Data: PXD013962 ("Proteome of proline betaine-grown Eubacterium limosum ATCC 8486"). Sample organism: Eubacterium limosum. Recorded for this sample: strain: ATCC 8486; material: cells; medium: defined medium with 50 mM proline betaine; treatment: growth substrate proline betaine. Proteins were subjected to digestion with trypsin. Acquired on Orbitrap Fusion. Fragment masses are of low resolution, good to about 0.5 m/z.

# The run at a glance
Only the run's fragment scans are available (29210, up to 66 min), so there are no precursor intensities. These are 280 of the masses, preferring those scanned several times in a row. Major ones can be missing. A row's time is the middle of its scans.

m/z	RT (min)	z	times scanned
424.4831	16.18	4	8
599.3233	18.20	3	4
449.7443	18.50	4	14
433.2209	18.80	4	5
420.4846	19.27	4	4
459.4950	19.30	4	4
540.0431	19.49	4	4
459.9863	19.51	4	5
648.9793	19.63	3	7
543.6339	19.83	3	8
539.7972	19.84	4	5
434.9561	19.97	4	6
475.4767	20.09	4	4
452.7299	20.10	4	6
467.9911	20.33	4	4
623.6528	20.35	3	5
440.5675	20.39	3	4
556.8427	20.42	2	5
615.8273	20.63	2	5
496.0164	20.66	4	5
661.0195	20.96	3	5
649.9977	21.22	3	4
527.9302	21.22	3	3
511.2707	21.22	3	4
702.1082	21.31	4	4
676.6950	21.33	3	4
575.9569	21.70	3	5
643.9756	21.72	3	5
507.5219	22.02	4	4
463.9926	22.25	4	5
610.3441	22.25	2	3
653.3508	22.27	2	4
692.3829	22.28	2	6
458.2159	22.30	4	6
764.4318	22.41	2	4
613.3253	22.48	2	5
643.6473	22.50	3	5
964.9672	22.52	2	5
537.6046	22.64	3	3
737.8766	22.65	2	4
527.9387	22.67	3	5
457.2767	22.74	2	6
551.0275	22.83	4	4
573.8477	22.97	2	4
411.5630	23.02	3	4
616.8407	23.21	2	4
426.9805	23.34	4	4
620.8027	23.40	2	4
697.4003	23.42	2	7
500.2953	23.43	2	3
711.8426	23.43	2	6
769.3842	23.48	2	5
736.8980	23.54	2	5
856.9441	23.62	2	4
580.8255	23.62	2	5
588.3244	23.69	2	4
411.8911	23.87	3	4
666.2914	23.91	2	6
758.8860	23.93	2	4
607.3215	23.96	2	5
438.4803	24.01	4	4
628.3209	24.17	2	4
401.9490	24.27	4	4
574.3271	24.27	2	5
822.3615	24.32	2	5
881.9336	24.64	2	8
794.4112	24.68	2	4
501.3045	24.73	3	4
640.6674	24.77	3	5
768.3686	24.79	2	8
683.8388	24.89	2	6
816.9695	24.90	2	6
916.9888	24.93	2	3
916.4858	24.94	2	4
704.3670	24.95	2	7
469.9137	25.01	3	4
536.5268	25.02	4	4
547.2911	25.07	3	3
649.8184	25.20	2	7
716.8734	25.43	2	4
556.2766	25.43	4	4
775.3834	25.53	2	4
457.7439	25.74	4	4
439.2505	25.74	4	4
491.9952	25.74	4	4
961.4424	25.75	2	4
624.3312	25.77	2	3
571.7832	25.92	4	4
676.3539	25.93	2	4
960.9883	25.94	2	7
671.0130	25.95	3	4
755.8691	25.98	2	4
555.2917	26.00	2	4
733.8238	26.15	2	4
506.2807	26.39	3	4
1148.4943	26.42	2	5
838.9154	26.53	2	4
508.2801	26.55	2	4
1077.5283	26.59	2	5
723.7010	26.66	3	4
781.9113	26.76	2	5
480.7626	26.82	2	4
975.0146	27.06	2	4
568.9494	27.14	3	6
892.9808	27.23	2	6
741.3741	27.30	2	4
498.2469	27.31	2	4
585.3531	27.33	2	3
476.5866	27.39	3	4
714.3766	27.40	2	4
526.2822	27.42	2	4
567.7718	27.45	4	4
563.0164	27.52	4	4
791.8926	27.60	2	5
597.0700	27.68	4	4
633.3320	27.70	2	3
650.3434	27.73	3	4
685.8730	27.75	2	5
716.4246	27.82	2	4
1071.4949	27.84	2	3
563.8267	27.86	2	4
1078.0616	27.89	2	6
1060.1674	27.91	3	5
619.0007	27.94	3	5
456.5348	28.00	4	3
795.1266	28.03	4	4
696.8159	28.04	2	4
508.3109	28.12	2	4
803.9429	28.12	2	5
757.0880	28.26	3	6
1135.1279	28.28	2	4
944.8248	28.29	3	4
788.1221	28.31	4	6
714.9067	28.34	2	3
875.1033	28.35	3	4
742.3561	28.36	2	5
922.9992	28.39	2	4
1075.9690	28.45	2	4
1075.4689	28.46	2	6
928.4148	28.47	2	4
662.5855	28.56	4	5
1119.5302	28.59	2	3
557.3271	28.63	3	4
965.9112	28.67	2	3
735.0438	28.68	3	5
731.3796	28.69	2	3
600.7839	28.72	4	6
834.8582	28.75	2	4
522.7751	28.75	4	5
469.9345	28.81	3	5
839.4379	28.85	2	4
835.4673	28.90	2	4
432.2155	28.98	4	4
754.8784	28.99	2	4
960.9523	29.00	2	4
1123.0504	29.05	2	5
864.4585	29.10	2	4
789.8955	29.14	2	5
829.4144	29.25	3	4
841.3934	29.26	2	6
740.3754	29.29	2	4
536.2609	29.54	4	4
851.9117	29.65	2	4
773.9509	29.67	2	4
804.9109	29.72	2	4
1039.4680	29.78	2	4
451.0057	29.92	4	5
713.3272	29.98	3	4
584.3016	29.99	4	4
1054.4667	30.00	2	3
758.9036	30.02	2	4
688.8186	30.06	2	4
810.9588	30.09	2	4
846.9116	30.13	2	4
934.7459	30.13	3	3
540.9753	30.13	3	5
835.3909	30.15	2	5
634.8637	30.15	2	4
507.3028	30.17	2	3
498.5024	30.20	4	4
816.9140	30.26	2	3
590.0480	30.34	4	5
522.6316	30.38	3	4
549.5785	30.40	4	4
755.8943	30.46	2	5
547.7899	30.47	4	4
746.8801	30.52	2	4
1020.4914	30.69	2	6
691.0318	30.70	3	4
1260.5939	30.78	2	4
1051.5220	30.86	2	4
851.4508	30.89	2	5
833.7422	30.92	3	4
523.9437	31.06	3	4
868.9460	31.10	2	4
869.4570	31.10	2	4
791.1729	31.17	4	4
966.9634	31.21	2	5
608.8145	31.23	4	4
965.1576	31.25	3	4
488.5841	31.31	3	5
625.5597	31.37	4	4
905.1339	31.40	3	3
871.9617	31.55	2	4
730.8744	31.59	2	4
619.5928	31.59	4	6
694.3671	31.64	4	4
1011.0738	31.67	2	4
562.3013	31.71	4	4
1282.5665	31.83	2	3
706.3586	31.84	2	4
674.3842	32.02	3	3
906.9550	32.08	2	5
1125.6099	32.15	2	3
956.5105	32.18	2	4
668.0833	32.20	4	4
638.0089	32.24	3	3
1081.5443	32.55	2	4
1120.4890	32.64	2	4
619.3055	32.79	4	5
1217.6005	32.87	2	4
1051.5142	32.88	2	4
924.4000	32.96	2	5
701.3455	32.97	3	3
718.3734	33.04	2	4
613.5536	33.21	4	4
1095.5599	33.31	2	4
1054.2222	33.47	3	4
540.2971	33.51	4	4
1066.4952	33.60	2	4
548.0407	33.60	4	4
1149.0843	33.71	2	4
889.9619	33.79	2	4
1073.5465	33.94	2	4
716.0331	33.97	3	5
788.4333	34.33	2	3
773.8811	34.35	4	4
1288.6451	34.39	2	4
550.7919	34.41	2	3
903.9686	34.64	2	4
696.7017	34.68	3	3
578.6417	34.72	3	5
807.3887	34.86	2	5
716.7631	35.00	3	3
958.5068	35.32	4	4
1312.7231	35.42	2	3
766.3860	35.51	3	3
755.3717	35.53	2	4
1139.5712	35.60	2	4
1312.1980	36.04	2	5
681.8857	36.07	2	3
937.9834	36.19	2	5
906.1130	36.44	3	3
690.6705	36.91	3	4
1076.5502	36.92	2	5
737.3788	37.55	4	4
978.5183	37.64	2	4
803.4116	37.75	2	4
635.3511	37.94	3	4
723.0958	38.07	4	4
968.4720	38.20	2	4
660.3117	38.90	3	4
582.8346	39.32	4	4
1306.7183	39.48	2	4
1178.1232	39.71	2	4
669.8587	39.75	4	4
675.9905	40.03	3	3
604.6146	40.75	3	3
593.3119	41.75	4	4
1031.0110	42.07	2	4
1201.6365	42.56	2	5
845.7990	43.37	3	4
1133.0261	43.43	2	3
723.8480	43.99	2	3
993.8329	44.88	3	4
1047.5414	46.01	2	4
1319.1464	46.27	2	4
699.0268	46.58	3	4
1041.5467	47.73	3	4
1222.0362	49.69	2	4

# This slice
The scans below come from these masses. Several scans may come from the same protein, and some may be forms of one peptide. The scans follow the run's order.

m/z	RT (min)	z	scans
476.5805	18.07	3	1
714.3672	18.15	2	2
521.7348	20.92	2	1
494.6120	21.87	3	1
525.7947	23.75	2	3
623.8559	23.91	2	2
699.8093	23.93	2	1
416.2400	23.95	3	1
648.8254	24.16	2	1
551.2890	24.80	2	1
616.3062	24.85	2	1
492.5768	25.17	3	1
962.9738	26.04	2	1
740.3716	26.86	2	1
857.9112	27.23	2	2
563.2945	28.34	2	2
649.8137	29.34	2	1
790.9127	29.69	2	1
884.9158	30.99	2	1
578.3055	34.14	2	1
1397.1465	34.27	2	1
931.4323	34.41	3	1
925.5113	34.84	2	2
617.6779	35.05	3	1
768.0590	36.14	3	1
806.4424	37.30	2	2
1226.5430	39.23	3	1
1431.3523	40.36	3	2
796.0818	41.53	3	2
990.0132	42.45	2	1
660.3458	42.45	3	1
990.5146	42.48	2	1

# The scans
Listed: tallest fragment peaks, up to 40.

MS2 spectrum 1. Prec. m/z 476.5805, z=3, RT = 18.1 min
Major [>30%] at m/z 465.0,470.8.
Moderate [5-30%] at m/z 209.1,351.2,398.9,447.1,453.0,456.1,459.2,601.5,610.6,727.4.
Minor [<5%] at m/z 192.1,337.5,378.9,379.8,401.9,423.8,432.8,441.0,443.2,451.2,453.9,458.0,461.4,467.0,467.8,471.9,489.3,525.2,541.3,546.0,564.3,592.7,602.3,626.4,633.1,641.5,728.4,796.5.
Putative IDs:
* AHELLHTTYSQK | very strong
From: Ferredoxin (B2M23_11935, A0AAC9QUW4)
Labelled peaks:
ion	m/z
b2	209.1
b6^2	351.2
y7^2	432.8
b4	451.2
parent-18^3	470.8
y4	525.2
y9^2	546.0
b5	564.3
y10-18^2	601.5
y10^2	610.6
y5	626.4
b11^2	641.5
y6	727.4
y6+i	728.4

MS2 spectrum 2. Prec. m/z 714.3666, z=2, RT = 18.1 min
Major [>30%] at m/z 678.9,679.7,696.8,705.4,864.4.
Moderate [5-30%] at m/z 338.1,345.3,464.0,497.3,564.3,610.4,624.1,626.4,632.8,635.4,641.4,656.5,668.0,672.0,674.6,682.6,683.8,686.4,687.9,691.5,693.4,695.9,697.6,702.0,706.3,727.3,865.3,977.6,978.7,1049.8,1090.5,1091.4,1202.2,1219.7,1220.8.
Same neutral mass as scan 1, at another charge and at about the same time. Recurring here: scan 1's b5, b11^2, y5, y6 and y10^2.
Putative IDs:
* AHELLHTTYSQK | very strong
From: Ferredoxin (B2M23_11935, A0AAC9QUW4)
Labelled peaks:
ion	m/z
b3	338.1
b5	564.3
y10^2	610.4
y5	626.4
b11^2	641.4
y11^2	678.9
parent-18^2	705.4
y6	727.3
y7	864.4
y7+i	865.3
y8	977.6
y8+i	978.7
y9	1090.5
y9+i	1091.4
y10	1219.7

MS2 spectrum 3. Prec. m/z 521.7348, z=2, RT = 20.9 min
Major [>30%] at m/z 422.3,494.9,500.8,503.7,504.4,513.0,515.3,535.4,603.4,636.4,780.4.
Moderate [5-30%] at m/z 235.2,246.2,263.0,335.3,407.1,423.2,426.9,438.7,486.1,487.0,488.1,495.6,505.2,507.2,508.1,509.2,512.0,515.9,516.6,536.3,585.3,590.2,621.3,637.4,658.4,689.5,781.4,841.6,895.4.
Putative IDs:
* FDGSTLSC[Carbamidomethyl]R | very strong
From: Selenate reductase subunit YgfK (B2M23_18870, A0AAC9QXC5)
Labelled peaks:
ion	m/z
a2	235.2
b2	263.0
y2	335.3
b4	407.1
y3	422.3
y3+i	423.2
parent-18^2	513.0
y4	535.4
y4+i	536.3
b6-18	603.4
b6	621.3
y5	636.4
y7	780.4
y7+i	781.4
y8	895.4

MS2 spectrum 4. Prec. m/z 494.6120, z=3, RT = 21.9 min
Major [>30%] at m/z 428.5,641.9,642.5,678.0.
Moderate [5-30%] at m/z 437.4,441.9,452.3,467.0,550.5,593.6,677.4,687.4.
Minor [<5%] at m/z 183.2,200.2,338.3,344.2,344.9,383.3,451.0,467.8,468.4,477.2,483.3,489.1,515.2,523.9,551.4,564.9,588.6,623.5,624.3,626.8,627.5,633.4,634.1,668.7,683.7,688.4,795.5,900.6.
Putative IDs:
* KAPGVENVHLVYR | very strong
From: Selenate reductase subunit YgfK (B2M23_18870, A0AAC9QXC5)
Labelled peaks:
ion	m/z
b2-17	183.2
b2	200.2
y2	338.3
y11^3	428.5
y3	437.4
y7-18^2	441.9
y7^2	451.0
y12^3	452.3
b9^2	467.0
y4	550.5
y4+i	551.4
y9^2	564.9
y10^2	593.6
y11^2	641.9
y12^2	677.4
y5	687.4
y5+i	688.4
b8	795.5
y7	900.6

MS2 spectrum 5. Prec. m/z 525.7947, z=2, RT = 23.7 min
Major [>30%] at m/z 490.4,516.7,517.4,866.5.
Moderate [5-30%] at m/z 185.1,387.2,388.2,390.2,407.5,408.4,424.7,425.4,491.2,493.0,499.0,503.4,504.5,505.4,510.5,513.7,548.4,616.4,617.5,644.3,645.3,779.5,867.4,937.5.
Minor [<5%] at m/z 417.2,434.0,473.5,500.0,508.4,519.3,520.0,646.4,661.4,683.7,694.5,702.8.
Putative IDs:
* IASYLINEK | very strong
From: Selenate reductase subunit YgfK (B2M23_18870, A0AAC9QXC5)
Labelled peaks:
ion	m/z
b2	185.1
y3	390.2
b4-18	417.2
y7^2	434.0
y4	503.4
parent-18^2	516.7
b5	548.4
y5	616.4
b6	661.4
y6	779.5
y7	866.5
y7+i	867.4
y8	937.5

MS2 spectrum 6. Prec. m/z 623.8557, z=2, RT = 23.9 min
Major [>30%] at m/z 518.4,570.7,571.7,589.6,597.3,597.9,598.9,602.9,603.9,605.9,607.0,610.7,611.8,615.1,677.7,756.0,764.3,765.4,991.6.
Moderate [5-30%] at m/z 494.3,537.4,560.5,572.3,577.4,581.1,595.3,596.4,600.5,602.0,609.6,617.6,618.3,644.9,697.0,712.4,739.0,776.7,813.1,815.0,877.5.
Putative IDs:
* ANLALFVPHHK | strong
From: Selenate reductase subunit YgfK (B2M23_18870, A0AAC9QXC5)
Labelled peaks:
ion	m/z
y4	518.4
parent-18^2	615.1
y5	617.6
b7-17	712.4
y6	764.3
y7	877.5

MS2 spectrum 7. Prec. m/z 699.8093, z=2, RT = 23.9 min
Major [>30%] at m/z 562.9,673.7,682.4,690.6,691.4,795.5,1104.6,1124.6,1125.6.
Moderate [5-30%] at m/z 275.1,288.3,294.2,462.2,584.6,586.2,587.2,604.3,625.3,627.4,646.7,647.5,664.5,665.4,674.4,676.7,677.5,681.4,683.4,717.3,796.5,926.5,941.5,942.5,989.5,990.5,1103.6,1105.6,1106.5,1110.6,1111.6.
Putative IDs:
* C[Carbamidomethyl]NPTMLGYESAR | very strong
From: Selenate reductase subunit YgfK (B2M23_18870, A0AAC9QXC5)
Labelled peaks:
ion	m/z
b2	275.1
y4	462.2
y10^2	562.9
b5-18	586.2
b5	604.3
y5	625.3
y6	682.4
y6+i	683.4
parent-18^2	690.6
b6	717.3
y7	795.5
y7+i	796.5
y8	926.5
y10	1124.6
y10+i	1125.6

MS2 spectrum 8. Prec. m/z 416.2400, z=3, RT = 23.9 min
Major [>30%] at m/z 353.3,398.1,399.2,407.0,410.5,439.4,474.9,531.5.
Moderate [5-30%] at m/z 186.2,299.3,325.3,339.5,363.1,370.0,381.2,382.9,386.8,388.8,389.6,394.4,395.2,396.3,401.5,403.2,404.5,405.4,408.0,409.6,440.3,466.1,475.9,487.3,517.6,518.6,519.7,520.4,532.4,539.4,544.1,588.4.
Putative IDs:
* ANLALFVPHHK | very strong
From: Selenate reductase subunit YgfK (B2M23_18870, A0AAC9QXC5)
Labelled peaks:
ion	m/z
b2	186.2
b3	299.3
b4	370.0
y6^2	382.9
y3-18	403.2
parent-18^3	410.5
y7^2	439.4
y8^2	474.9
y9^2	531.5
y10^2	588.4

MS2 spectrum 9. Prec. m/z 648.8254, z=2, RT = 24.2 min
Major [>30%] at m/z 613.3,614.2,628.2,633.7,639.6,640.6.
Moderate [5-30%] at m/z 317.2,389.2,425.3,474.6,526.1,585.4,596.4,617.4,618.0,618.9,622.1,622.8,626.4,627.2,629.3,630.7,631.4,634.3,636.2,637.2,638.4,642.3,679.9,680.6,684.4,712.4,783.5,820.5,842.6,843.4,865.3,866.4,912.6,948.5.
Putative IDs:
* AEALEAVSTYSR | very strong
From: Selenate reductase subunit YgfK (B2M23_18870, A0AAC9QXC5)
Labelled peaks:
ion	m/z
y3	425.3
y4	526.1
b6	585.4
y5-17	596.4
y5	613.3
y5+i	614.2
parent-18^2	639.6
b7	684.4
y6	712.4
y7	783.5
y8	912.6

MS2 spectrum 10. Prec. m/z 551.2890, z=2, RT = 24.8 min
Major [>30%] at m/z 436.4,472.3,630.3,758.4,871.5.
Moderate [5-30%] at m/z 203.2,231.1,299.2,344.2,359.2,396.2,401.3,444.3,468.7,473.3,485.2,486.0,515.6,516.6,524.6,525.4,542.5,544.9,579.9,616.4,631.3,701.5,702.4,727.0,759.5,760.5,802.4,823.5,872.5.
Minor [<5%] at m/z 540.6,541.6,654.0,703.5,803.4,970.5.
Putative IDs:
* MVLGAPDVSGR | very strong
From: Selenate reductase subunit YgfK (B2M23_18870, A0AAC9QXC5)
Labelled peaks:
ion	m/z
a2	203.2
b2	231.1
b3	344.2
y9^2	436.4
a5	444.3
b5	472.3
b5+i	473.3
y10^2	486.0
parent-18^2	542.5
y6	630.3
y6+i	631.3
y7	701.5
y8	758.4
y8+i	759.5
y9	871.5
y9+i	872.5
y10	970.5

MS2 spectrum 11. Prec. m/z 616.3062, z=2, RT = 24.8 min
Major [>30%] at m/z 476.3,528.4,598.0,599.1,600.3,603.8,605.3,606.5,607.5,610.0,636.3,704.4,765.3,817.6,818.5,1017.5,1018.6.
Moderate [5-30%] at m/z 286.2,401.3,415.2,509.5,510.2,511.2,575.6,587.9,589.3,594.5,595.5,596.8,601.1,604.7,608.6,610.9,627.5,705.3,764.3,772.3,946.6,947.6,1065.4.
Putative IDs:
* VDAEIVEN[Deamidated]DVK | strong
From: Selenate reductase subunit YgfK (B2M23_18870, A0AAC9QXC5)
Labelled peaks:
ion	m/z
b3	286.2
b4	415.2
y4	476.3
y9^2	509.5
b5	528.4
y5	605.3
parent-18^2	607.5
b6	627.5
y6	704.4
y6+i	705.3
y7	817.6
y7+i	818.5
y8	946.6
y9	1017.5

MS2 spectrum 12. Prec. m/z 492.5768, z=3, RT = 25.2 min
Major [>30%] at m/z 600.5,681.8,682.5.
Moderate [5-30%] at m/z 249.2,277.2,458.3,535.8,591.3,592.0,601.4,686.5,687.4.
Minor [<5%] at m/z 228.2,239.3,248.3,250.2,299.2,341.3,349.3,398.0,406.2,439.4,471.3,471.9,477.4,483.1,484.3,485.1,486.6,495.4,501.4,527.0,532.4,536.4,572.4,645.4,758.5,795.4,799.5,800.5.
Putative IDs:
* IYEEFLGEPGGHK | very strong
From: Ferredoxin (B2M23_11935, A0AAC9QUW4)
Labelled peaks:
ion	m/z
a2	249.2
b2	277.2
b3	406.2
y5-18	477.4
y5	495.4
y10^2	535.8
y11-18^2	591.3
y11^2	600.5
y12^2	681.8
b6	795.4

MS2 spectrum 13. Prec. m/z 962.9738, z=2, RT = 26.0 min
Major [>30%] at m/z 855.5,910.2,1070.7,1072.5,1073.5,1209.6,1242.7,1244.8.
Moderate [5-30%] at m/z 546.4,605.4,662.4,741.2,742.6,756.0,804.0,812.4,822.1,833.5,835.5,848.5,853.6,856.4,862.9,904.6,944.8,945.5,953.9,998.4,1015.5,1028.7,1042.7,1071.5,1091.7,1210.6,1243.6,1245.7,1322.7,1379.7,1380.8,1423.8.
Putative IDs:
* SITLSTLHGC[Carbamidomethyl]PPDEIER | very strong
From: Selenate reductase subunit YgfK (B2M23_18870, A0AAC9QXC5)
Labelled peaks:
ion	m/z
y4	546.4
y10^2	605.4
y13^2	756.0
y14^2	812.4
b8-18	835.5
b8	853.6
y7	855.5
y7+i	856.4
y15^2	862.9
parent-18^2	953.9
y8-17	998.4
y8	1015.5
b10	1070.7
b10+i	1071.5
y9	1072.5
y9+i	1073.5
y10	1209.6
y10+i	1210.6
y11	1322.7
b13	1379.7
b13+i	1380.8
y12	1423.8

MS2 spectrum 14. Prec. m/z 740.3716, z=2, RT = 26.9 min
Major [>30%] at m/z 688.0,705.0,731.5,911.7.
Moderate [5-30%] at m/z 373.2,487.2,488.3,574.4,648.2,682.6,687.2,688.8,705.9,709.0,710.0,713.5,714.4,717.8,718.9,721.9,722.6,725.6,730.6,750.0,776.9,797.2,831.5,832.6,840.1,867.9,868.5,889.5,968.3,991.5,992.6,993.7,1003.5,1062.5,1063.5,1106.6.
Putative IDs:
* GVFLAC[Carbamidomethyl]GSISNPEK isolated at M+1 | very strong
From: Probable cell division protein WhiA (whiA, A0AAC9QVG5)
Labelled peaks:
ion	m/z
y3	373.2
y4	487.2
y5	574.4
b6	648.2
y6 or b7-18	687.2
y8	831.5
y9	991.5
y10	1062.5
b11	1106.6

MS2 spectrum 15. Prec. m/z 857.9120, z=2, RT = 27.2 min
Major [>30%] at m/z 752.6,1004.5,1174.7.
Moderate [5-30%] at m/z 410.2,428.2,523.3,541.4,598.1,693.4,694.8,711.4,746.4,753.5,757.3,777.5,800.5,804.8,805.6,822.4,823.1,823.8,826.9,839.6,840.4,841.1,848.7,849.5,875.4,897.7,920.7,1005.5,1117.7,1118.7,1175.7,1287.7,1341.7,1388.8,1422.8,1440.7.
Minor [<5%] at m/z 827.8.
Putative IDs:
* YYTIGLEENEEVQK | very strong
From: Probable cell division protein WhiA (whiA, A0AAC9QVG5)
Labelled peaks:
ion	m/z
b3-18	410.2
b3	428.2
b4-18	523.3
b4	541.4
b6-18	693.4
y12^2	694.8
b6	711.4
y6	746.4
b7-18	822.4
b7	840.4
parent-18^2	848.7
y7	875.4
y8	1004.5
y8+i	1005.5
y9	1117.7
y9+i	1118.7
y10	1174.7
y10+i	1175.7
y11	1287.7
b11	1341.7
y12	1388.8
b12-18	1422.8
b12	1440.7

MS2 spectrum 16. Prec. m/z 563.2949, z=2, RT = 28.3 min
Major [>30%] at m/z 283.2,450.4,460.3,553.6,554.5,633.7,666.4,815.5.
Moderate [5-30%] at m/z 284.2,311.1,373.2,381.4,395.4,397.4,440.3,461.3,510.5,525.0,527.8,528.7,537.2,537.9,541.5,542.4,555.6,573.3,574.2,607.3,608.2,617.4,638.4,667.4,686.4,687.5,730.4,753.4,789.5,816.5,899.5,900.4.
Putative IDs:
* FYELLSPEK | very strong
From: Selenate reductase subunit YgfK (B2M23_18870, A0AAC9QXC5)
Labelled peaks:
ion	m/z
a2	283.2
b2	311.1
y3	373.2
b3	440.3
y4	460.3
y4+i	461.3
parent-18^2	554.5
y5	573.3
y5+i	574.2
a5	638.4
b5	666.4
b5+i	667.4
y6	686.4
y6+i	687.5
b6	753.4
y7	815.5
y7+i	816.5

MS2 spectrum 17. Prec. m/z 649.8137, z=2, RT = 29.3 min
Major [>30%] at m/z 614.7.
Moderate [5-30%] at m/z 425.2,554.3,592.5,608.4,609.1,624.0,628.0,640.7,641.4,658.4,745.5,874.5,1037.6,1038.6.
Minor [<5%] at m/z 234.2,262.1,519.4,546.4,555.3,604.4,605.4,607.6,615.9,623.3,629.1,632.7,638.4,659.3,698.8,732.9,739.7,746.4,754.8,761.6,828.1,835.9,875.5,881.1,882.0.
Putative IDs:
* NFYESPLC[Carbamidomethyl]IR | very strong
From: Selenate reductase subunit YgfK (B2M23_18870, A0AAC9QXC5)
Labelled peaks:
ion	m/z
a2	234.2
b2	262.1
b3	425.2
y8^2	519.4
b4	554.3
b4+i	555.3
b5-18	623.3
y5	658.4
y5+i	659.3
y6	745.5
y6+i	746.4
y7	874.5
y7+i	875.5
y8	1037.6
y8+i	1038.6

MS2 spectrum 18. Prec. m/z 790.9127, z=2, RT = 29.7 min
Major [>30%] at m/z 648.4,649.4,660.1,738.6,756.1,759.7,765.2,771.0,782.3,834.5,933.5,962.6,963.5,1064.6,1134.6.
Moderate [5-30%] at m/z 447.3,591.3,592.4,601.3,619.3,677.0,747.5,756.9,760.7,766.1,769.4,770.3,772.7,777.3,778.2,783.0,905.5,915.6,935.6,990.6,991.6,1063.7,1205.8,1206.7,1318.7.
Putative IDs:
* YVIAATGAWGPSPYK | very strong
From: Selenate reductase subunit YgfK (B2M23_18870, A0AAC9QXC5)
Labelled peaks:
ion	m/z
b4	447.3
y5	591.3
b6-18	601.3
b6	619.3
y6	648.4
y13^2	660.1
b8	747.5
parent-18^2	782.3
y7	834.5
y8	905.5
b9-18	915.6
b9	933.5
y9	962.6
b10	990.6
y10	1063.7
y11	1134.6
y12	1205.8
y12+i	1206.7
y13	1318.7

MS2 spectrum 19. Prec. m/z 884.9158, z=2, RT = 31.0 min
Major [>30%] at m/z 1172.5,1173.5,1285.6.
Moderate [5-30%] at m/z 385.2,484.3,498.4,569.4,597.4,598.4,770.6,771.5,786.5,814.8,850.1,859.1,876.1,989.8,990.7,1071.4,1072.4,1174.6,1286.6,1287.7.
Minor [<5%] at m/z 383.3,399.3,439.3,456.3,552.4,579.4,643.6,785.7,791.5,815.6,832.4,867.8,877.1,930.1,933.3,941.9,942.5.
Putative IDs:
* VVDGILPSEDMYMSGR | weak
* VIDGVLPSEDMYMSGR | very weak
From: Selenate reductase subunit YgfK (B2M23_18870, A0AAC9QXC5), if the peptide is right
Labelled peaks (best match):
ion	m/z
a5	456.3
b5	484.3
a6	569.4
b6-18	579.4
b6	597.4
b6+i	598.4
parent-18^2	876.1
y10	1172.5
y10+i	1173.5
y11	1285.6
y11+i	1286.6

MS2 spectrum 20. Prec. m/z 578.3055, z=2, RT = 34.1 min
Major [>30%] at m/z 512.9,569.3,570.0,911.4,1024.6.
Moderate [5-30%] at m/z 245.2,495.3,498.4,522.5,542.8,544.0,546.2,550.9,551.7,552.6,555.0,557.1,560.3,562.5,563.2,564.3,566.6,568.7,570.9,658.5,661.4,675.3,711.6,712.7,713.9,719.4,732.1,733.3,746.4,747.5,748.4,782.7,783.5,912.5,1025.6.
Putative IDs:
* AVVNNYSYLL | very strong
From: Selenate reductase subunit YgfK (B2M23_18870, A0AAC9QXC5)
Labelled peaks:
ion	m/z
y2	245.2
y4	495.3
b5	498.4
parent-18^2	569.3
y5	658.5
b6	661.4
b8	911.4
b8+i	912.5
b9	1024.6
b9+i	1025.6

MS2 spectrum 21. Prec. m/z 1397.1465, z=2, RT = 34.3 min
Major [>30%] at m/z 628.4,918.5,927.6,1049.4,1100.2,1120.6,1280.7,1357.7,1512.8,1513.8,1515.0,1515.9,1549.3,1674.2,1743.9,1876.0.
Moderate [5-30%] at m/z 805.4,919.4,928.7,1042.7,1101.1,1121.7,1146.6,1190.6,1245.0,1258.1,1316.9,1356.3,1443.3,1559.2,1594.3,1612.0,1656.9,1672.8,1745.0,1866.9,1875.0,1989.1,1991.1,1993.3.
Putative IDs:
* DYHFIELMAC[Carbamidomethyl]PGGC[Carbamidomethyl]VN[Deamidated]GGGQPIISAK isolated at M+1 | strong
From: Ferredoxin (B2M23_11935, A0AAC9QUW4)
Labelled peaks:
ion	m/z
y6	628.4
b6	805.4
b7	918.5
b7+i	919.4
y10	927.6
y10+i	928.7
y11	1042.7
b8	1049.4
b9	1120.6
b9+i	1121.7
y24^2	1258.1
b10	1280.7
y16	1512.8
y16+i	1513.8
y17	1672.8
y18	1743.9
y18+i	1745.0
y19	1875.0
y19+i	1876.0

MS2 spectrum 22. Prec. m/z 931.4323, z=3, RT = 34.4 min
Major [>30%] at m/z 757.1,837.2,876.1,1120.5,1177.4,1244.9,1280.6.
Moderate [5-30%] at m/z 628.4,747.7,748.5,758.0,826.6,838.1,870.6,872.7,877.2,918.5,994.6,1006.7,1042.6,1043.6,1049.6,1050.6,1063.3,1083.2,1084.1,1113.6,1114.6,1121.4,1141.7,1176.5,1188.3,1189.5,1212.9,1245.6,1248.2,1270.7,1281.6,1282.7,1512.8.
Putative IDs:
* DYHFIELMAC[Carbamidomethyl]PGGC[Carbamidomethyl]VN[Deamidated]GGGQPIISAK | strong
From: Ferredoxin (B2M23_11935, A0AAC9QUW4)
Labelled peaks:
ion	m/z
y6	628.4
y16^2	757.1
b14^2	826.6
y17^2	837.2
y9	870.6
y18^2	872.7
b15^2	876.1
b7	918.5
y20^2	994.6
y11	1042.6
y11+i	1043.6
b8	1049.6
b8+i	1050.6
b20^2	1083.2
b9	1120.5
b9+i	1121.4
y12	1141.7
b22^2	1188.3
b23^2	1244.9
b10	1280.6
b10+i	1281.6
y16	1512.8

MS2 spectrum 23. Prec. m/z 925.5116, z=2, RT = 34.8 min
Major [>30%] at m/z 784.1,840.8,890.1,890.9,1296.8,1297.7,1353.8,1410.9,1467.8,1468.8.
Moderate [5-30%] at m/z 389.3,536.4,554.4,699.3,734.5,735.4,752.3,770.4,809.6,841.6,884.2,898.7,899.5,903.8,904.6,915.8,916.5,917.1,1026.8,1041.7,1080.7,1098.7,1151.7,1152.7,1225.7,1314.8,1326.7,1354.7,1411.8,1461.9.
Putative IDs:
* VAIVGGGPTGISAAYFLTR | very strong
From: Selenate reductase subunit YgfK (B2M23_18870, A0AAC9QXC5)
Labelled peaks:
ion	m/z
y3	389.3
y4 or b7-18	536.4
b7	554.4
y5	699.3
y15^2 or b9-18	734.5
y6	770.4
y16^2	784.1
b10	809.6
y17^2	840.8
b11-18	904.6
parent-18^2	916.5
y9	1041.7
b13	1080.7
y10	1098.7
b14	1151.7
b14+i	1152.7
y12	1296.8
y12+i	1297.7
b15	1314.8
y13	1353.8
y13+i	1354.7
y14	1410.9
y14+i	1411.8
b16	1461.9
y15	1467.8
y15+i	1468.8

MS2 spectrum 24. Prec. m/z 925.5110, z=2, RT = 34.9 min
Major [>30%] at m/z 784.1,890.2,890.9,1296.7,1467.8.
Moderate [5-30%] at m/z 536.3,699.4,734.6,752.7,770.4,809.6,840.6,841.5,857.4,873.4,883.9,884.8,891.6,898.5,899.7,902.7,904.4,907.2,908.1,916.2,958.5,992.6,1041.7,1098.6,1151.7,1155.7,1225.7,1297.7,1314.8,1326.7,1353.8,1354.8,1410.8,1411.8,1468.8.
The same precursor as scan 23 and at about the same time. Shared peaks include scan 23's y9, y10, y12, y13, y14, y15, y16^2 and y17^2.
Putative IDs:
* VAIVGGGPTGISAAYFLTR | very strong
From: Selenate reductase subunit YgfK (B2M23_18870, A0AAC9QXC5)
Labelled peaks:
ion	m/z
y4 or b7-18	536.3
y5	699.4
y15^2	734.6
b9	752.7
y6	770.4
y16^2	784.1
b10	809.6
y17^2	840.6
y7	841.5
y9	1041.7
y10	1098.6
b14	1151.7
y12	1296.7
y12+i	1297.7
b15	1314.8
y13	1353.8
y13+i	1354.8
y14	1410.8
y14+i	1411.8
y15	1467.8
y15+i	1468.8

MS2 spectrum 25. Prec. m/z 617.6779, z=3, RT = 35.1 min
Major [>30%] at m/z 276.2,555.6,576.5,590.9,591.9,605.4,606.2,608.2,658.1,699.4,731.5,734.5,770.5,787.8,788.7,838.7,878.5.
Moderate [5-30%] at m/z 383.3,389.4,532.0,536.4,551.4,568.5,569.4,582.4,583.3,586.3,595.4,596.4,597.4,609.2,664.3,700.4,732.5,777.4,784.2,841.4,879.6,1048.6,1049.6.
Putative IDs:
* VAIVGGGPTGISAAYFLTR isolated at M+1 | strong
From: Selenate reductase subunit YgfK (B2M23_18870, A0AAC9QXC5)
Labelled peaks:
ion	m/z
y2	276.2
b4	383.3
y3	389.4
b13-18^2	532.0
y4	536.4
b14^2	576.5
b15^2	658.1
y5	699.4
y5+i	700.4
b16^2	731.5
y15^2	734.5
y6	770.5
y16^2	784.2
b17^2	787.8
b18^2	838.7
y7	841.4

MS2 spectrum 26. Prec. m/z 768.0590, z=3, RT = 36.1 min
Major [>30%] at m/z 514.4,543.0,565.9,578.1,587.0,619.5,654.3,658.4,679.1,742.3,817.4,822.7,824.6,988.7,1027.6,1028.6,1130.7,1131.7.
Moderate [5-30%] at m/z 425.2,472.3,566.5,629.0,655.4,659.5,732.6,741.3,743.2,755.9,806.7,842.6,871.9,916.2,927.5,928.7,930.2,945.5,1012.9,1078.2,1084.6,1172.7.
Putative IDs: unassigned

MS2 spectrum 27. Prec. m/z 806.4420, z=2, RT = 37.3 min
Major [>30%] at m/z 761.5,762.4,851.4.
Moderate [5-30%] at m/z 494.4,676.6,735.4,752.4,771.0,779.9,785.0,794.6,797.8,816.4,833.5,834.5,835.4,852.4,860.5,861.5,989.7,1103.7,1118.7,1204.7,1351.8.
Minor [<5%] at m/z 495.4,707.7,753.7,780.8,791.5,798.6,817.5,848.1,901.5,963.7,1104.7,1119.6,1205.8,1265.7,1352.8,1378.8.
Putative IDs:
* IFFTNEVPGLFLSK | very strong
From: Probable cell division protein WhiA (whiA, A0AAC9QVG5)
Labelled peaks:
ion	m/z
y4	494.4
y12^2	676.6
b6-17	735.4
b6	752.4
y7	761.5
y7+i	762.4
parent-18^2	797.8
b7-18	833.5
b7-17	834.5
b7-17+i	835.4
b7	851.4
b7+i	852.4
y8	860.5
y8+i	861.5
y9	989.7
y10	1103.7
y10+i	1104.7
b10	1118.7
b10+i	1119.6
y11	1204.7
y11+i	1205.8
b11	1265.7
y12	1351.8
y12+i	1352.8
b12	1378.8

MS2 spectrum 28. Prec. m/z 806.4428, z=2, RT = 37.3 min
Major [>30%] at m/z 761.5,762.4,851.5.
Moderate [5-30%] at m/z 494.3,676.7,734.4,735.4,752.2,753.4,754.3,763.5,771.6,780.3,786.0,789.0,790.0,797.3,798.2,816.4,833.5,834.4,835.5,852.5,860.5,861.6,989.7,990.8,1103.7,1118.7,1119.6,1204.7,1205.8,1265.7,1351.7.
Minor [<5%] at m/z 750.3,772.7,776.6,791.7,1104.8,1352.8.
The same precursor as scan 27 and at about the same time. Shared peaks include scan 27's y4, y7, y8, y9, y10, y11, y12 and y12^2.
Putative IDs:
* IFFTNEVPGLFLSK | very strong
From: Probable cell division protein WhiA (whiA, A0AAC9QVG5)
Labelled peaks:
ion	m/z
y4	494.3
y12^2	676.7
b6-18	734.4
b6-17	735.4
y7	761.5
y7+i	762.4
b7-18	833.5
b7-17	834.4
b7-17+i	835.5
b7	851.5
b7+i	852.5
y8	860.5
y8+i	861.6
y9	989.7
y10	1103.7
y10+i	1104.8
b10	1118.7
b10+i	1119.6
y11	1204.7
y11+i	1205.8
b11	1265.7
y12	1351.7
y12+i	1352.8

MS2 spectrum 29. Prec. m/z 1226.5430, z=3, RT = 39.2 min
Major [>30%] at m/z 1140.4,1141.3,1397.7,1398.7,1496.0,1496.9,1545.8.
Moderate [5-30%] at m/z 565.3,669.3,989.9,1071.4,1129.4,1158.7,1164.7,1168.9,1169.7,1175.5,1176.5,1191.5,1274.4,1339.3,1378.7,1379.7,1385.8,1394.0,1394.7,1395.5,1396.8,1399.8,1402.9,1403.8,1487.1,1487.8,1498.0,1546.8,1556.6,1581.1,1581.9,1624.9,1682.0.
Putative IDs:
* NAENSAVWQEC[Carbamidomethyl]MDYTLTHLDQ[Deamidated]FDNIDAGYVR isolated at M+1 | weak
* NAENSAVWQEC[Carbamidomethyl]MDYTLTHLDQFDN[Deamidated]IDAGYVR isolated at M+1 | very weak
From: Selenate reductase subunit YgfK (B2M23_18870, A0AAC9QXC5)
Labelled peaks (best match):
ion	m/z
y5	565.3
b7-17	669.3
y17^2	989.9
y18^2	1071.4
b10	1129.4
y29^3	1164.7
y21^2	1274.4
y22^2	1339.3
b23^2	1385.8
y23-18^2	1394.0
y12-17	1396.8
y23^2	1402.9
y24-18^2	1487.1
y24^2	1496.0
y25^2	1545.8
b26^2	1556.6
y26^2	1581.1
y27^2	1624.9
y28^2	1682.0

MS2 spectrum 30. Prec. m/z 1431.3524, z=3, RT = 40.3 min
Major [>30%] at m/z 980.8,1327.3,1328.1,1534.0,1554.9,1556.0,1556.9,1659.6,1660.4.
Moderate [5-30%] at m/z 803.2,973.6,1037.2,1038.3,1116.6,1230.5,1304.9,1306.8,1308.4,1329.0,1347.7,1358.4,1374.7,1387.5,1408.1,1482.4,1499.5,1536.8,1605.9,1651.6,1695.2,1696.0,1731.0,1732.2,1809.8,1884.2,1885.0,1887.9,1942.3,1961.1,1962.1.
Putative IDs:
* VPLVDC[Carbamidomethyl]FAAPC[Carbamidomethyl]SEAC[Carbamidomethyl]PISQDIPDYIELLGEN[Deamidated]KPMEALK isolated at M+1 | weak
* VPLVDC[Carbamidomethyl]FAAPC[Carbamidomethyl]SEAC[Carbamidomethyl]PISQDIPDYIELLGENKPMEALK isolated at M+2 | very weak
* VPLVDC[Carbamidomethyl]FAAPC[Carbamidomethyl]SEAC[Carbamidomethyl]PISQ[Deamidated]DIPDYIELLGENKPMEALK isolated at M+1 | very weak
From: Selenate reductase subunit YgfK (B2M23_18870, A0AAC9QXC5)
Labelled peaks (best match):
ion	m/z
b9	973.6
y17^2	980.8
b11 or y11	1230.5
y24^2	1387.5
b14-18	1499.5
y29^2 or b15-18	1659.6
y30^2	1695.2
y31^2 or y15-18	1731.0
b17	1887.9
y34^2	1942.3
y17	1961.1
y17+i	1962.1

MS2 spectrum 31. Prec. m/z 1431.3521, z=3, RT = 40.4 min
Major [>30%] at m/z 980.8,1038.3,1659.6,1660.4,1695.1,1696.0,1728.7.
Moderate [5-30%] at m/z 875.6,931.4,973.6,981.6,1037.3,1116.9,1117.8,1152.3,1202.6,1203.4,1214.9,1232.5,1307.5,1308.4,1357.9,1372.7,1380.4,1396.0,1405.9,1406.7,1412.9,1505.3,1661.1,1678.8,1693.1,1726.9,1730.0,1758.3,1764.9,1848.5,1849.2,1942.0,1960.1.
Putative IDs:
* VPLVDC[Carbamidomethyl]FAAPC[Carbamidomethyl]SEAC[Carbamidomethyl]PISQDIPDYIELLGEN[Deamidated]KPMEALK isolated at M+1 | weak
* VPLVDC[Carbamidomethyl]FAAPC[Carbamidomethyl]SEAC[Carbamidomethyl]PISQ[Deamidated]DIPDYIELLGENKPMEALK isolated at M+1 | very weak
* VPLVDC[Carbamidomethyl]FAAPC[Carbamidomethyl]SEAC[Carbamidomethyl]PISQDIPDYIELLGENKPMEALK isolated at M+2 | very weak
From: Selenate reductase subunit YgfK (B2M23_18870, A0AAC9QXC5), if the peptide is right
Labelled peaks (best match):
ion	m/z
y8	931.4
b9	973.6
y17^2	980.8
y21^2 or a11	1202.6
b22^2	1214.9
y23^2	1307.5
y29^2 or b15-18	1659.6
y30^2	1695.1
y34^2	1942.0

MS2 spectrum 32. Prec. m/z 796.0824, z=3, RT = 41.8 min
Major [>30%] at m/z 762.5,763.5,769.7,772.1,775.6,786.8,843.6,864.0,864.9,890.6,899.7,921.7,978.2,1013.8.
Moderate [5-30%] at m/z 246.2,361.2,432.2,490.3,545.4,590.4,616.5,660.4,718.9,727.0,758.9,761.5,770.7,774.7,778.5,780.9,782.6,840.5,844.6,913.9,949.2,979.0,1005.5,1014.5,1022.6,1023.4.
Putative IDs:
* DNIFVAGDAQLGAATVVQAIADAR | strong
From: Selenate reductase subunit YgfK (B2M23_18870, A0AAC9QXC5)
Labelled peaks:
ion	m/z
y2	246.2
y3	361.2
y4	432.2
b4	490.3
y5	545.4
y6	616.5
b6	660.4
y8	843.6
y8+i	844.6
y18^2	864.0
y19^2	899.7
b19^2	921.7
y20^2	949.2
b20^2	978.2
b21^2	1013.8
y21^2	1022.6

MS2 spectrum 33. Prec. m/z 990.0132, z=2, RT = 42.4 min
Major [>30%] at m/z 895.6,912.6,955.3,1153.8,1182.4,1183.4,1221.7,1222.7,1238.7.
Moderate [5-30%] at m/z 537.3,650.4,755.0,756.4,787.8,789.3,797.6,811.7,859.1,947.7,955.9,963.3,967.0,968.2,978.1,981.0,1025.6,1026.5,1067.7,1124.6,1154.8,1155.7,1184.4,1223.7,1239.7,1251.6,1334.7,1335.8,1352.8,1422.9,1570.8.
Putative IDs:
* LEGEQAINVLDFLQSFR | very strong
From: Selenate reductase subunit YgfK (B2M23_18870, A0AAC9QXC5)
Labelled peaks:
ion	m/z
y4	537.3
y5	650.4
y6	797.6
y7	912.6
parent-18^2	981.0
y8	1025.6
y8+i	1026.5
b10	1067.7
y9	1124.6
y10-17	1221.7
y10	1238.7
y10+i	1239.7
y11-17	1334.7
y12	1422.9
b14	1570.8

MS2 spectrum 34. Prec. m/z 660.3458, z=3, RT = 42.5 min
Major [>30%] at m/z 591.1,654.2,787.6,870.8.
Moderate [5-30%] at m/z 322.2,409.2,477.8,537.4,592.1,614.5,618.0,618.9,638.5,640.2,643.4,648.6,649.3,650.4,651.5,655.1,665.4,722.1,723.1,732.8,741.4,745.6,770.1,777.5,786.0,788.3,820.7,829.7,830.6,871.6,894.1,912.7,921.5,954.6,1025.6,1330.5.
The same neutral mass as scan 33, in a different charge state and at about the same time. Recurring here: that scan's y4, y5, y7 and y8.
Putative IDs:
* LEGEQAINVLDFLQSFR | strong
From: Selenate reductase subunit YgfK (B2M23_18870, A0AAC9QXC5)
Labelled peaks:
ion	m/z
y2	322.2
y3	409.2
b9^2	477.8
y4	537.4
y5	650.4
parent-18^3	654.2
b12^2	665.4
b13^2	722.1
b7	741.4
b14^2	786.0
b15^2	829.7
b16-18^2	894.1
y7	912.7
b9	954.6
y8	1025.6

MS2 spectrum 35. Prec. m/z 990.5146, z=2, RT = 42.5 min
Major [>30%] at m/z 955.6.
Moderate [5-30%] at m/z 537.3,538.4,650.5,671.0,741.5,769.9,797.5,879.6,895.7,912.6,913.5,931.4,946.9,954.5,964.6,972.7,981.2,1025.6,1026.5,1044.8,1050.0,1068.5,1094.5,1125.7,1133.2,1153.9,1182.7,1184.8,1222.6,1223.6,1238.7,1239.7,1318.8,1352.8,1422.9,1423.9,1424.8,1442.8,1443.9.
Putative IDs:
* LEGEQAINVLDFLQSFR isolated at M+1 | strong
From: Selenate reductase subunit YgfK (B2M23_18870, A0AAC9QXC5)
Labelled peaks:
ion	m/z
y4	537.3
y5	650.5
b7	741.5
y6	797.5
y7	912.6
y7+i	913.5
b9	954.5
parent-18^2	981.2
y8	1025.6
b11	1182.7
y10	1238.7
y10+i	1239.7
y12	1422.9
b13	1442.8
b13+i	1443.9

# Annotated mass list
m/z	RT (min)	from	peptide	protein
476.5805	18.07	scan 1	AHELLHTTYSQK	Ferredoxin (A0AAC9QUW4)
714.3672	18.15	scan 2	AHELLHTTYSQK	Ferredoxin (A0AAC9QUW4)
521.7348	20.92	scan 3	FDGSTLSC[Carbamidomethyl]R	Selenate reductase subunit YgfK (A0AAC9QXC5)
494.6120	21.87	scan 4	KAPGVENVHLVYR	Selenate reductase subunit YgfK (A0AAC9QXC5)
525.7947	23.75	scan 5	IASYLINEK	Selenate reductase subunit YgfK (A0AAC9QXC5)
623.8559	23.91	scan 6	ANLALFVPHHK	Selenate reductase subunit YgfK (A0AAC9QXC5)
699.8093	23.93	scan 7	C[Carbamidomethyl]NPTMLGYESAR	Selenate reductase subunit YgfK (A0AAC9QXC5)
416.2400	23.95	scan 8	ANLALFVPHHK	Selenate reductase subunit YgfK (A0AAC9QXC5)
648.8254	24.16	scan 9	AEALEAVSTYSR	Selenate reductase subunit YgfK (A0AAC9QXC5)
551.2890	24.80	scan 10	MVLGAPDVSGR	Selenate reductase subunit YgfK (A0AAC9QXC5)
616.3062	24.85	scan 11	VDAEIVEN[Deamidated]DVK	Selenate reductase subunit YgfK (A0AAC9QXC5)
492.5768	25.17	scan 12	IYEEFLGEPGGHK	Ferredoxin (A0AAC9QUW4)
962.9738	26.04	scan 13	SITLSTLHGC[Carbamidomethyl]PPDEIER	Selenate reductase subunit YgfK (A0AAC9QXC5)
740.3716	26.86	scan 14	GVFLAC[Carbamidomethyl]GSISNPEK isolated at M+1	whiA
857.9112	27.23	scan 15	YYTIGLEENEEVQK	whiA
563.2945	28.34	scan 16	FYELLSPEK	Selenate reductase subunit YgfK (A0AAC9QXC5)
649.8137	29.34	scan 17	NFYESPLC[Carbamidomethyl]IR	Selenate reductase subunit YgfK (A0AAC9QXC5)
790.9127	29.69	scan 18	YVIAATGAWGPSPYK	Selenate reductase subunit YgfK (A0AAC9QXC5)
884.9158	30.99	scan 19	VVDGILPSEDMYMSGR (uncertain)	Selenate reductase subunit YgfK (A0AAC9QXC5), if the peptide is right
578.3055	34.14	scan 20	AVVNNYSYLL	Selenate reductase subunit YgfK (A0AAC9QXC5)
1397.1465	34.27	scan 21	DYHFIELMAC[Carbamidomethyl]PGGC[Carbamidomethyl]VN[Deamidated]GGGQPIISAK isolated at M+1	Ferredoxin (A0AAC9QUW4)
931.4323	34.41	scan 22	DYHFIELMAC[Carbamidomethyl]PGGC[Carbamidomethyl]VN[Deamidated]GGGQPIISAK	Ferredoxin (A0AAC9QUW4)
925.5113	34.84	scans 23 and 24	VAIVGGGPTGISAAYFLTR	Selenate reductase subunit YgfK (A0AAC9QXC5)
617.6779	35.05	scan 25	VAIVGGGPTGISAAYFLTR isolated at M+1	Selenate reductase subunit YgfK (A0AAC9QXC5)
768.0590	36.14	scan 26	unknown	-
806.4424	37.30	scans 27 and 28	IFFTNEVPGLFLSK	whiA
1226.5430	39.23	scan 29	NAENSAVWQEC[Carbamidomethyl]MDYTLTHLDQ[Deamidated]FDNIDAGYVR isolated at M+1 (uncertain)	Selenate reductase subunit YgfK (A0AAC9QXC5)
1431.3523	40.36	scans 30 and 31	VPLVDC[Carbamidomethyl]FAAPC[Carbamidomethyl]SEAC[Carbamidomethyl]PISQDIPDYIELLGEN[Deamidated]KPMEALK isolated at M+1 (uncertain)	Selenate reductase subunit YgfK (A0AAC9QXC5)
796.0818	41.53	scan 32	DNIFVAGDAQLGAATVVQAIADAR	Selenate reductase subunit YgfK (A0AAC9QXC5)
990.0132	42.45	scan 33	LEGEQAINVLDFLQSFR	Selenate reductase subunit YgfK (A0AAC9QXC5)
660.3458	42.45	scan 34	LEGEQAINVLDFLQSFR	Selenate reductase subunit YgfK (A0AAC9QXC5)
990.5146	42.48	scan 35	LEGEQAINVLDFLQSFR isolated at M+1	Selenate reductase subunit YgfK (A0AAC9QXC5)

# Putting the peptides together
- Scans 1, 2, 12, 21 and 22: 3 peptides of Ferredoxin (B2M23_11935, A0AAC9QUW4). These scans cover residues 495-520 and 556-580 of its 583 residues.
- Scans 3, 4, 5, 6, 7, 8, 9, 10, 11, 13, 16, 17, 18, 20, 23, 24, 25, 29, 30, 32, 33, 34 and 35: 18 peptides of Selenate reductase subunit YgfK (B2M23_18870, A0AAC9QXC5). These scans cover residues 173-203, 212-237, 245-256, 441-478, 505-514, 543-561, 588-598, 626-657, 687-699, 722-739, 741-751, 805-828, 837-848, 894-904 and 989-998 of its 998 residues. Scans 19 and 31 may belong here too.
- Scans 14, 15, 27 and 28: 3 peptides of Probable cell division protein WhiA (whiA, A0AAC9QVG5). These scans cover residues 86-99, 115-128 and 138-151 of its 318 residues.